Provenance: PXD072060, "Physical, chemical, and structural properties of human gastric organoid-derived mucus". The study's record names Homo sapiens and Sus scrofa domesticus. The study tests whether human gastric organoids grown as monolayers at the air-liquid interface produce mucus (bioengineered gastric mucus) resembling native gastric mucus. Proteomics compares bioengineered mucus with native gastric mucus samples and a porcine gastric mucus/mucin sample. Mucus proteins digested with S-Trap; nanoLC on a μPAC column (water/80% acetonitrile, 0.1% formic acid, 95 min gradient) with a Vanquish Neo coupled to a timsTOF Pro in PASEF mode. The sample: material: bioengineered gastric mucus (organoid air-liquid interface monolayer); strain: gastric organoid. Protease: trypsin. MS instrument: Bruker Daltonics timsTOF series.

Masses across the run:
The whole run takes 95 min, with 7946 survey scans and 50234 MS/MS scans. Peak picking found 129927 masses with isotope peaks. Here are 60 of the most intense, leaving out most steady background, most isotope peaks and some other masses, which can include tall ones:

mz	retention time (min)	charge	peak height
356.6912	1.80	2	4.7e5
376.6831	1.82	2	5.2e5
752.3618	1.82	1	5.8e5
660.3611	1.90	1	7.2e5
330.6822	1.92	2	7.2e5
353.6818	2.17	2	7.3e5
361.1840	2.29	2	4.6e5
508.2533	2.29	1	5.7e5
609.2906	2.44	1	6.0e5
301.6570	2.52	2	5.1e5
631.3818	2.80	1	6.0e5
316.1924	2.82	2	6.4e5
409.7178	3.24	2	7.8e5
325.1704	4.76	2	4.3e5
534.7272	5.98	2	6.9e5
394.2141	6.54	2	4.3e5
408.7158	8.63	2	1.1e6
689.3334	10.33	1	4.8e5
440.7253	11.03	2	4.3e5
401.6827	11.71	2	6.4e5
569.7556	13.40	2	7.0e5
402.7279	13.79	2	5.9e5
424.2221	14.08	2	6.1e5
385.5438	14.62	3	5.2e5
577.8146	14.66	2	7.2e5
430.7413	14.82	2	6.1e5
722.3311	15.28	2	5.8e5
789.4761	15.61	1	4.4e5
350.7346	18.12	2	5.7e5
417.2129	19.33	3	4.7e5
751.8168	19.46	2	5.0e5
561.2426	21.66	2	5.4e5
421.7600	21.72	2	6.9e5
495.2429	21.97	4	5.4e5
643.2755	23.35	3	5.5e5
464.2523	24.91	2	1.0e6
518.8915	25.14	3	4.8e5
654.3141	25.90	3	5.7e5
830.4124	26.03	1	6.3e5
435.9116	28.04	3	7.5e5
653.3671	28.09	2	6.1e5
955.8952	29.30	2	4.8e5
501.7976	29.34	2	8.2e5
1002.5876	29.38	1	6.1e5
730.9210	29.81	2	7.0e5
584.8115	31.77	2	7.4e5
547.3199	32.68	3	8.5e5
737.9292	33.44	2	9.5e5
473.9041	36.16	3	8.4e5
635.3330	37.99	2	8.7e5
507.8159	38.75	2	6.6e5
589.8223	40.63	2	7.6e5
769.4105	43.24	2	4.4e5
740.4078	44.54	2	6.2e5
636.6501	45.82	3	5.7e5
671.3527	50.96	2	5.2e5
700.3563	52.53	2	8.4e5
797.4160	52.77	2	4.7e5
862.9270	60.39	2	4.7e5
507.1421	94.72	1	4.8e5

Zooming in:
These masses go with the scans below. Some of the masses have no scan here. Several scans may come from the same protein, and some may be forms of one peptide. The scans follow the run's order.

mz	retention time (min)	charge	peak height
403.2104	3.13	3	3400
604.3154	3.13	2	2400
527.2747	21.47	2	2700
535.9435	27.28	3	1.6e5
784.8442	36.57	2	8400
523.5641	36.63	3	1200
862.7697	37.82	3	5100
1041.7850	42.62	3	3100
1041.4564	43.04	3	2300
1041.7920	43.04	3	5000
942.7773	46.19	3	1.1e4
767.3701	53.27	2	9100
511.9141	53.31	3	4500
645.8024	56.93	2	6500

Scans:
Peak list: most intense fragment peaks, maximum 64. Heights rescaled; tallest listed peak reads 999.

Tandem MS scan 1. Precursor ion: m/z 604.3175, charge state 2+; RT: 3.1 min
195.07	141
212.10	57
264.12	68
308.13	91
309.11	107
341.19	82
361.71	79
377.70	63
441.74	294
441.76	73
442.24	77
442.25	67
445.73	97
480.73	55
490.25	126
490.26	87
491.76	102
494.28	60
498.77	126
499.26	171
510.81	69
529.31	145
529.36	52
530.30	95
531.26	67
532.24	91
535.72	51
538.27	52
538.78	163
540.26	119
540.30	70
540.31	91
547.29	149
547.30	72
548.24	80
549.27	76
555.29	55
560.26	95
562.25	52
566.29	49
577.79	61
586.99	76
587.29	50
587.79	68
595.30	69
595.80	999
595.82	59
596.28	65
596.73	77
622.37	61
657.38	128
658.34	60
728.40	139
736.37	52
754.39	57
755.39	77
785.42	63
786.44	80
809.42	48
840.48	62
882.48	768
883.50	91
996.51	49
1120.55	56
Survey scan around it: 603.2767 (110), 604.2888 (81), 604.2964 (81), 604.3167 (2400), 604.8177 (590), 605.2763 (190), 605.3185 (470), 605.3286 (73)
Rank 1: NPNPGAQPERK (0.99)
Protein: Serpin family F member 2 (SERPINF2, A0A4X1U3Z8, Sus scrofa)
Assigned peaks: y4 = 529.31; y5 = 657.38; y6 = 728.40; y7 = 785.42; y8 = 882.48; y8²⁺ = 441.74; y9 = 996.51; y9²⁺ = 498.77; y10²⁺ = 547.29; b2 = 212.10; b10²⁺ = 531.26; y9-NH3²⁺ = 490.25; y10-H2O²⁺ = 538.27; y10-NH3²⁺ = 538.78; b3-H2O = 308.13; b3-NH3 = 309.11; precursor-H2O²⁺ = 595.30; precursor-NH3²⁺ = 595.80

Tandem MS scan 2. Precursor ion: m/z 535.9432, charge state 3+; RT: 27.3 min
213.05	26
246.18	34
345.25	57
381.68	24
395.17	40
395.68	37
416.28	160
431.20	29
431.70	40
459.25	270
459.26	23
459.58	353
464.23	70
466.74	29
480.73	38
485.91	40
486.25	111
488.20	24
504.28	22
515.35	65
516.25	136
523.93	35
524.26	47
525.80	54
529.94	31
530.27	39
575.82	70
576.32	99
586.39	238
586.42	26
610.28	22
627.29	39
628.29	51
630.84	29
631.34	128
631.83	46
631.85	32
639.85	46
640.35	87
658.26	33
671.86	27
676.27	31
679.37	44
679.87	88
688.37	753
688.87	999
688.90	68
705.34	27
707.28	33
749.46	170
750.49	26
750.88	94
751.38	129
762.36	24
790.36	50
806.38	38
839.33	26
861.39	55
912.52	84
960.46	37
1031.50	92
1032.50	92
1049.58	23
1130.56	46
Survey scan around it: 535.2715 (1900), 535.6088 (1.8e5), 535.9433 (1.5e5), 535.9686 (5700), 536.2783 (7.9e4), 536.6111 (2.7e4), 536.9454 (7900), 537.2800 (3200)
Rank 1: DDPQTHYYAVAVVK (0.65); or DNPQTHYYAVAVVK with an M+1 precursor (0.25)
The evidence is split between these peptides.
Protein: Serotransferrin (A0A8D0WV46, Sus scrofa), if the peptide is right
Assigned peaks under the best match: y2 = 246.18; y3 = 345.25; y4 = 416.28; y5 = 515.35; y6 = 586.39; y7 = 749.46; y8 = 912.52; y9 = 1049.58; y10²⁺ = 575.82; y11²⁺ = 639.85; y12²⁺ = 688.37; y12³⁺ = 459.25; y11-H2O²⁺ = 630.84; y11-NH3²⁺ = 631.34; y12-H2O²⁺ = 679.37; b2-H2O = 213.05; b6-H2O = 676.27; b7-H2O = 839.33; precursor-H2O³⁺ = 529.94; precursor-NH3³⁺ = 530.27; PQTH internal = 464.23; PQTHY internal = 627.29; PQTHYY internal = 790.36; y12³⁺ isotope = 459.58; y10²⁺ isotope = 576.32; y12²⁺ isotope = 688.87

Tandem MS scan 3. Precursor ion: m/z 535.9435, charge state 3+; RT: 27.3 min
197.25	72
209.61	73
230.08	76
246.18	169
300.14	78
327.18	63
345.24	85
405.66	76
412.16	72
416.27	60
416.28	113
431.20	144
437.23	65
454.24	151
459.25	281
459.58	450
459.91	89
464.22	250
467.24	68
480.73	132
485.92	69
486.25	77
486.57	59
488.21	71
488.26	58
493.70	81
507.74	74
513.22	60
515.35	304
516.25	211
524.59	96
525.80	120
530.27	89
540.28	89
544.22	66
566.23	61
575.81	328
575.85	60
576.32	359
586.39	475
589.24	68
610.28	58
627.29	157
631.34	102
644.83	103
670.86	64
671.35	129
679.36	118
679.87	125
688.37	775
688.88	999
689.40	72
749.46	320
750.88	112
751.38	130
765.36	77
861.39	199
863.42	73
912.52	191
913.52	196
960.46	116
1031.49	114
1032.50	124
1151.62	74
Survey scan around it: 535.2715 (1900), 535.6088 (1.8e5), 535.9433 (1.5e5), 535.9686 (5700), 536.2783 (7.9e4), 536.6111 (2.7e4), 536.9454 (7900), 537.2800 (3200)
Rank 1: DNPQTHYYAVAVVK with an M+1 precursor (0.75); or DDPQTHYYAVAVVK (0.10)
The evidence is split between these peptides.
Protein: Serotransferrin (TF, Q29443, Bos taurus), a common contaminant, if the peptide is right
Assigned peaks under the best match: y2 = 246.18; y3 = 345.24; y4 = 416.28; y5 = 515.35; y6 = 586.39; y7 = 749.46; y8 = 912.52; y10²⁺ = 575.81; y12²⁺ = 688.37; y12³⁺ = 459.25; b2 = 230.08; y11-NH3²⁺ = 631.34; y12-H2O²⁺ = 679.36; y12-NH3²⁺ = 679.87; PQTH internal = 464.22; y12³⁺ isotope = 459.58; y10²⁺ isotope = 576.32; y12²⁺ isotope = 688.88; y8 isotope = 913.52

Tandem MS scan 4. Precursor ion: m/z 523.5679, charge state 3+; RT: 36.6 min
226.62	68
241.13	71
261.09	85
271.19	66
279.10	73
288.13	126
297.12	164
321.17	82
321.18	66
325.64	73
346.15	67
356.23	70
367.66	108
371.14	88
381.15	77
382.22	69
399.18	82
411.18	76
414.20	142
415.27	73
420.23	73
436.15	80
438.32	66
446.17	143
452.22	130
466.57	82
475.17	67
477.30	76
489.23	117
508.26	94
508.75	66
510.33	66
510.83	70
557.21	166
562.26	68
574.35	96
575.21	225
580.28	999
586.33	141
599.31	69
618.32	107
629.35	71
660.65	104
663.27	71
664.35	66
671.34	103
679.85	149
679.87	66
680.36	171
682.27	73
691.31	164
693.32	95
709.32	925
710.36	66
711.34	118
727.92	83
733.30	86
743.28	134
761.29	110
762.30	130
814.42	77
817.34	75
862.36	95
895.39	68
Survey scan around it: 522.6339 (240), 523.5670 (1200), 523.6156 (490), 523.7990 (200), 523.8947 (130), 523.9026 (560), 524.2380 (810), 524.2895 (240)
Rank 1: EGQMEWVEGAMSSK (0.99)
Protein: Thyroxine-binding globulin (SERPINA7, Q9TT35, Sus scrofa)
Assigned peaks: y3 = 321.17; y4 = 452.22; y6 = 580.28; y7 = 709.32; y10²⁺ = 562.26; b4 = 446.17; b5 = 575.21; b6 = 761.29; y7-H2O = 691.31; y7-H2O²⁺ = 346.15; y9-NH3²⁺ = 489.23; b3-H2O = 297.12; b6-H2O = 743.28; a6 = 733.30; ME internal = 261.09

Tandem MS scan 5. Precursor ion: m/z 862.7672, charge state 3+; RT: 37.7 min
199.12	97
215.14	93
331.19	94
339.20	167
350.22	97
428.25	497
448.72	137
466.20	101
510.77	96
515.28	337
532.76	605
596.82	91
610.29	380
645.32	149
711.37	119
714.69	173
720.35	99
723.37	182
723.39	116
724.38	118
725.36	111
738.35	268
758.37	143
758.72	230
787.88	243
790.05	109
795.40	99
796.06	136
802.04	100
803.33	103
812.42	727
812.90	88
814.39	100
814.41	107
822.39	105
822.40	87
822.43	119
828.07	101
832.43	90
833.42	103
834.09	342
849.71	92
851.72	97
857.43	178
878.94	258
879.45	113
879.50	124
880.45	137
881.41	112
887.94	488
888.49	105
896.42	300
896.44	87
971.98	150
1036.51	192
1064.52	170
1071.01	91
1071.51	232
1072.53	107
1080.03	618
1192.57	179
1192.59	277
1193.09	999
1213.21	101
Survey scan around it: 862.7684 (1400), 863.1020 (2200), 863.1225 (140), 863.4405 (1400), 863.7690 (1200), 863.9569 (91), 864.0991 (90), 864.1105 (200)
Rank 1: ETVSTGLTGAM[Oxidation]NVAKGAVQTGMDTTK with an M+2 precursor (0.50); or NSSQFDGDFISKLPKSNQYPSPK with an M+2 precursor (0.05)
The evidence is split between these peptides.
Protein: Perilipin-4 (A0A8D1MPZ6, Sus scrofa), if the peptide is right
Assigned peaks under the best match: y8 = 881.41; y3-H2O = 331.19; y13-H2O²⁺ = 645.32; b16-H2O²⁺ = 758.37

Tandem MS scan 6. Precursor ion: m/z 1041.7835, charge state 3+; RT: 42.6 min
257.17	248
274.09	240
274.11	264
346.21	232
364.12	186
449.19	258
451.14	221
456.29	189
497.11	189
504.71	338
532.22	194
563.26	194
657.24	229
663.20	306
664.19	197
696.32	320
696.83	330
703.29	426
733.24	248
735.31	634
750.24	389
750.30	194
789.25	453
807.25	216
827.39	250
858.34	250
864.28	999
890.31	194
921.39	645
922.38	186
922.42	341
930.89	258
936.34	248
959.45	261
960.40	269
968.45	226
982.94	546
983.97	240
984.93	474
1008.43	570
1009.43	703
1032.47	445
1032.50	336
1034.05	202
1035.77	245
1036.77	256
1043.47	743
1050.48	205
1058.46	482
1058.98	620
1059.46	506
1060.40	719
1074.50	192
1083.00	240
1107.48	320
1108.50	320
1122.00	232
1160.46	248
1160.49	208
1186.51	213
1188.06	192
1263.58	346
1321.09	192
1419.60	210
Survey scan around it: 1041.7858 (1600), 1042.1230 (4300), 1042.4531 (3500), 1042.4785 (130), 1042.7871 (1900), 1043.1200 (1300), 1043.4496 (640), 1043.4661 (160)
Rank 1: DSC[Carbamidomethyl]QGDSGGPVVC[Carbamidomethyl]N[Deamidated]GQLQGVVSWGDGC[Carbamidomethyl]AQK (0.80); or DSC[Carbamidomethyl]QGDSGGPVVC[Carbamidomethyl]NGQ[Deamidated]LQGVVSWGDGC[Carbamidomethyl]AQK (0.05)
The peaks do not settle the modification site.
Protein: Serine protease 1 (PRSS1, P07477)
Assigned peaks under the best match: y3 = 346.21; y5 = 563.26; y7 = 735.31; y8 = 921.39; y9 = 1008.43; y9²⁺ = 504.71; y10 = 1107.48; y12 = 1263.58; y13²⁺ = 696.32; y18²⁺ = 982.94; y19²⁺ = 1032.47; b6 = 663.20; b7 = 750.24; b8 = 807.25; b9 = 864.28; b11 = 1060.40; y21-NH3²⁺ = 1122.00; b8-H2O = 789.25; precursor-H2O³⁺ = 1035.77; y9 isotope = 1009.43

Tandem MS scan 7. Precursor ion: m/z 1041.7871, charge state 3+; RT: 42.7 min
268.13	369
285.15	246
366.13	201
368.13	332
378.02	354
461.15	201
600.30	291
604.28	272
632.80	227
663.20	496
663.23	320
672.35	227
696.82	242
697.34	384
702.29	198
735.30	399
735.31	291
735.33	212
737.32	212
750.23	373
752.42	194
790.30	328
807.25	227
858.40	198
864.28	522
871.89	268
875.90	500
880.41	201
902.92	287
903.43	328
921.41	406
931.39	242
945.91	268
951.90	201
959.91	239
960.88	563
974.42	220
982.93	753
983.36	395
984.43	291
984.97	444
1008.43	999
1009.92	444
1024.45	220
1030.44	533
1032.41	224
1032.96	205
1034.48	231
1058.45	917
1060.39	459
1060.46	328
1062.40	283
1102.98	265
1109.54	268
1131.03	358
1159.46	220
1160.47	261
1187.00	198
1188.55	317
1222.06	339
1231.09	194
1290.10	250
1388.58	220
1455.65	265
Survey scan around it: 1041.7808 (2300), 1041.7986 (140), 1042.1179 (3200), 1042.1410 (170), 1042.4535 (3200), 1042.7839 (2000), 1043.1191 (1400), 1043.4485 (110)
Rank 1: DSC[Carbamidomethyl]QGDSGGPVVC[Carbamidomethyl]N[Deamidated]GQLQGVVSWGDGC[Carbamidomethyl]AQK (0.70); or DSC[Carbamidomethyl]QGDSGGPVVC[Carbamidomethyl]NGQLQ[Deamidated]GVVSWGDGC[Carbamidomethyl]AQK (0.05); or DSC[Carbamidomethyl]QGDSGGPVVC[Carbamidomethyl]NGQ[Deamidated]LQGVVSWGDGC[Carbamidomethyl]AQK (0.05); or DSC[Carbamidomethyl]QGDSGGPVVC[Carbamidomethyl]NGQLQGVVSWGDGC[Carbamidomethyl]AQK with an M+1 precursor (0.05)
Protein: Serine protease 1 (PRSS1, P07477)
Assigned peaks under the best match: y7 = 735.31; y9 = 1008.43; y17²⁺ = 902.92; y18²⁺ = 982.93; b6 = 663.20; b7 = 750.23; b8 = 807.25; b9 = 864.28; b11 = 1060.39; b12 = 1159.46; y11-H2O = 1188.55; y18-NH3²⁺ = 974.42; y24-H2O²⁺ = 1222.06; QGV internal = 285.15; C[Carbamidomethyl]QGD internal = 461.15; b12 isotope = 1160.47

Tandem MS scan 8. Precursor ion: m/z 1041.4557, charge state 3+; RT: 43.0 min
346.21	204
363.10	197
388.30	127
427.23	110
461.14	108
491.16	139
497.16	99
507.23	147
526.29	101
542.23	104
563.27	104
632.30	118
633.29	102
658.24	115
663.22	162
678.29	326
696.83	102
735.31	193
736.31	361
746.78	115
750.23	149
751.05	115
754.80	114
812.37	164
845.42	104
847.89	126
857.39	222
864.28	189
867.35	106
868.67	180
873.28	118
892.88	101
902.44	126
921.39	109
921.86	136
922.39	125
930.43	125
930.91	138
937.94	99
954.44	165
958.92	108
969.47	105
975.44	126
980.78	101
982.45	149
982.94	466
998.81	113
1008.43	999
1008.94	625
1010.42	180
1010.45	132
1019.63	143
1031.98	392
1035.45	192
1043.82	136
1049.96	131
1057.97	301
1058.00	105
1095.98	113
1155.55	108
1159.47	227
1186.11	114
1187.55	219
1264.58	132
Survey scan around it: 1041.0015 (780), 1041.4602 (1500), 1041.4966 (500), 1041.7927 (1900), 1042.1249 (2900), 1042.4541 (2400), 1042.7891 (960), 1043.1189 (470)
Rank 1: DSC[Carbamidomethyl]QGDSGGPVVC[Carbamidomethyl]NGQLQGVVSWGDGC[Carbamidomethyl]AQK (0.99)
Protein: Serine protease 1 (PRSS1, P07477)
Assigned peaks: y3 = 346.21; y5 = 563.27; y6 = 678.29; y7 = 735.31; y8 = 921.39; y9 = 1008.43; y12²⁺ = 632.30; y16²⁺ = 845.42; y17²⁺ = 902.44; y18²⁺ = 982.45; y19²⁺ = 1031.98; b3 = 363.10; b4 = 491.16; b7 = 750.23; b9 = 864.28; b12 = 1159.47; precursor-H2O³⁺ = 1035.45; GQLQ internal = 427.23; y8 isotope = 922.39

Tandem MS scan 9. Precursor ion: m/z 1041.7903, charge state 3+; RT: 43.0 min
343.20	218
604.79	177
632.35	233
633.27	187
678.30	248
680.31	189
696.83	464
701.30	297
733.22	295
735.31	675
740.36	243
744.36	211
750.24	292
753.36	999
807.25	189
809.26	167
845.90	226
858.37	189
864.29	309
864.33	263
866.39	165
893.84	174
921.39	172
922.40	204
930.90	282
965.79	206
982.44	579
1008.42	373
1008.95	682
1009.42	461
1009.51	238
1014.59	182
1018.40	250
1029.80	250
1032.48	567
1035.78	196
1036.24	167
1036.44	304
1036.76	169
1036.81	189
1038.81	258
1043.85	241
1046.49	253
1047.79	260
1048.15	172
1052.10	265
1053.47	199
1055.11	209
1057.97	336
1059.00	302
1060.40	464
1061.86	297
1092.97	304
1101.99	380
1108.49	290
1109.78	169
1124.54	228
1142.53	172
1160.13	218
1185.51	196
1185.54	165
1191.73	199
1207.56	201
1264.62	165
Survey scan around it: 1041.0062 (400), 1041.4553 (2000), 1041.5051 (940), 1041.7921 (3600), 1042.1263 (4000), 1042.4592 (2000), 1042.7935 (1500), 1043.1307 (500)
Rank 1: DSC[Carbamidomethyl]QGDSGGPVVC[Carbamidomethyl]NGQLQGVVSWGDGC[Carbamidomethyl]AQK with an M+1 precursor (0.70); or DSC[Carbamidomethyl]QGDSGGPVVC[Carbamidomethyl]N[Deamidated]GQLQGVVSWGDGC[Carbamidomethyl]AQK (0.10)
Protein: Serine protease 1 (PRSS1, P07477), if the peptide is right
Assigned peaks under the best match: y6 = 678.30; y7 = 735.31; y8 = 921.39; y9 = 1008.42; y18²⁺ = 982.44; b7 = 750.24; b8 = 807.25; b9 = 864.29; b11 = 1060.40; y14-NH3²⁺ = 744.36; precursor-NH3³⁺ = 1035.78; GVVS internal = 343.20; y8 isotope = 922.40; y9 isotope = 1009.42

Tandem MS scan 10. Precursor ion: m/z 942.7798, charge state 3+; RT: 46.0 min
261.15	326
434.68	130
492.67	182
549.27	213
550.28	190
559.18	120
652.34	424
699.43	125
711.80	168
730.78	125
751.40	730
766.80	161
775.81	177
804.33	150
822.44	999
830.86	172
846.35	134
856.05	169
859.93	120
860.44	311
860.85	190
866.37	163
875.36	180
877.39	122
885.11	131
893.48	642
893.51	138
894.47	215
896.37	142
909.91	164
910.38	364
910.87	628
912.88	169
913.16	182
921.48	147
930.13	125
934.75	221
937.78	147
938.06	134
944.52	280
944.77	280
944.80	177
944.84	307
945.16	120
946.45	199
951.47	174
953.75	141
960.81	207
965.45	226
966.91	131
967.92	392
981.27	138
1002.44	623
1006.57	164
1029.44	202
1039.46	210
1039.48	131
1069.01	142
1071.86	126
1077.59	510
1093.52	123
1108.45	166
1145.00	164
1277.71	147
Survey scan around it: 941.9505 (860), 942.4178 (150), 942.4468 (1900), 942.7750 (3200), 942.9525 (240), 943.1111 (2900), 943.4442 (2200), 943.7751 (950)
Rank 1: not identified

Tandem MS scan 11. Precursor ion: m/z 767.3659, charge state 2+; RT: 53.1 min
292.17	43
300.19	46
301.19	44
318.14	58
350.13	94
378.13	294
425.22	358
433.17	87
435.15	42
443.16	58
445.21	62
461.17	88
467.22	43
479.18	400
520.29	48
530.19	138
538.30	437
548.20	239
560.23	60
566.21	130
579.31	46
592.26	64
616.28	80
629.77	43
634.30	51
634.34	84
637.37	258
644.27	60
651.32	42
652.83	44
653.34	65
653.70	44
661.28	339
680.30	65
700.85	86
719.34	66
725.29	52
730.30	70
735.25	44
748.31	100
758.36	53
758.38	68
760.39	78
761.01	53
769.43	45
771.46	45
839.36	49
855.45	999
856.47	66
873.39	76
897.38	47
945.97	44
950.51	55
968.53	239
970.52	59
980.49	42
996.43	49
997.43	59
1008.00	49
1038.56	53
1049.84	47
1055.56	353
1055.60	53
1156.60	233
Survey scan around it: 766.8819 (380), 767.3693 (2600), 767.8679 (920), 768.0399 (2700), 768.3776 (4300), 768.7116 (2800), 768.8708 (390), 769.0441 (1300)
Rank 1: DDFTSLSMVLYSR (0.99)
Protein: Vitamin D-binding protein (GC, A0A8D0T3D6, Sus scrofa)
Assigned peaks: y3 = 425.22; y4 = 538.30; y5 = 637.37; y7 = 855.45; y8 = 968.53; y9 = 1055.56; y10 = 1156.60; b3 = 378.13; b4 = 479.18; b5 = 566.21; b8 = 897.38; b9 = 996.43; y4-H2O = 520.29; y8-H2O = 950.51; y12-H2O²⁺ = 700.85; b4-H2O = 461.17; b5-H2O = 548.20; b6-H2O = 661.28; b7-H2O = 748.31; a3 = 350.13; precursor-H2O²⁺ = 758.36; b9 isotope = 997.43

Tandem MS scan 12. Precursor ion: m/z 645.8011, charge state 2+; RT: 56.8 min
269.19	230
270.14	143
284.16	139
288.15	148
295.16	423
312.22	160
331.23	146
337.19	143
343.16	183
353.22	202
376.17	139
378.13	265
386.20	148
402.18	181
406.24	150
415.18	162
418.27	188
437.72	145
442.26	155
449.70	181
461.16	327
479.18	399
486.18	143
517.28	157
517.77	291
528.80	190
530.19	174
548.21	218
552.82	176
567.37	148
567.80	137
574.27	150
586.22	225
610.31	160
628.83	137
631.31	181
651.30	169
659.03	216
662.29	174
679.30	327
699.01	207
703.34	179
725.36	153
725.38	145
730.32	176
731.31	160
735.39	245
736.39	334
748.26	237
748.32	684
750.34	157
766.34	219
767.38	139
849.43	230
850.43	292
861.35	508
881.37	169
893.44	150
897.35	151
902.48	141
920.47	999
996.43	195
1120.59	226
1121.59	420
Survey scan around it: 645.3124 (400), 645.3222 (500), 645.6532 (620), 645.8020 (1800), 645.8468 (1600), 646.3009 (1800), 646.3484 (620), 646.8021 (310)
Relative to scan 11, the neutral mass is about 243.13 Da lighter. Recurring here: that scan's b3, b4 and b9. Moved by the same mass: scan 11's y4 to 295.16 (y2 here).
Rank 1: DDFTSLSMVLY (0.99)
Protein: Vitamin D-binding protein (GC, A0A8D0T3D6, Sus scrofa)
Assigned peaks: y2 = 295.16; b3 = 378.13; b4 = 479.18; b6 = 679.30; b7 = 766.34; b8 = 897.35; b9 = 996.43; b4-H2O = 461.16; b5-H2O = 548.21; b7-H2O = 748.32; a6 = 651.30

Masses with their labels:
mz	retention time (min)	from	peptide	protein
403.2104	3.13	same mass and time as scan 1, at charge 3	NPNPGAQPERK	SERPINF2
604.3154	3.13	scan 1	NPNPGAQPERK	SERPINF2
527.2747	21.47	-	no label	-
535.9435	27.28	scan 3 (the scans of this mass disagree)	DNPQTHYYAVAVVK with an M+1 precursor (uncertain)	TF of Bos taurus, a contaminant, if the peptide is right
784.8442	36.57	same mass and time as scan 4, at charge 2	EGQMEWVEGAMSSK	SERPINA7
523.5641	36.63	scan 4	EGQMEWVEGAMSSK	SERPINA7
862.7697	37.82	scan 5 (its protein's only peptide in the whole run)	ETVSTGLTGAM[Oxidation]NVAKGAVQTGMDTTK with an M+2 precursor (uncertain)	Perilipin-4 (A0A8D1MPZ6), if the peptide is right (rests on one peptide)
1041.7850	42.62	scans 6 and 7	DSC[Carbamidomethyl]QGDSGGPVVC[Carbamidomethyl]N[Deamidated]GQLQGVVSWGDGC[Carbamidomethyl]AQK (site uncertain)	PRSS1
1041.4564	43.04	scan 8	DSC[Carbamidomethyl]QGDSGGPVVC[Carbamidomethyl]NGQLQGVVSWGDGC[Carbamidomethyl]AQK	PRSS1
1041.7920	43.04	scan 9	DSC[Carbamidomethyl]QGDSGGPVVC[Carbamidomethyl]NGQLQGVVSWGDGC[Carbamidomethyl]AQK with an M+1 precursor (uncertain)	PRSS1, if the peptide is right
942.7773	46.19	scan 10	no label	-
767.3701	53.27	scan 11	DDFTSLSMVLYSR	Vitamin D-binding protein (A0A8D0T3D6)
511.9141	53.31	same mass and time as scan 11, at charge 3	DDFTSLSMVLYSR	Vitamin D-binding protein (A0A8D0T3D6)
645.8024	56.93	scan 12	DDFTSLSMVLY	Vitamin D-binding protein (A0A8D0T3D6)

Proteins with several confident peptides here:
- Scans 11 and 12: 2 peptides of Vitamin D-binding protein (GC, A0A8D0T3D6, Sus scrofa). These scans cover residues 50-62 of its 485 residues.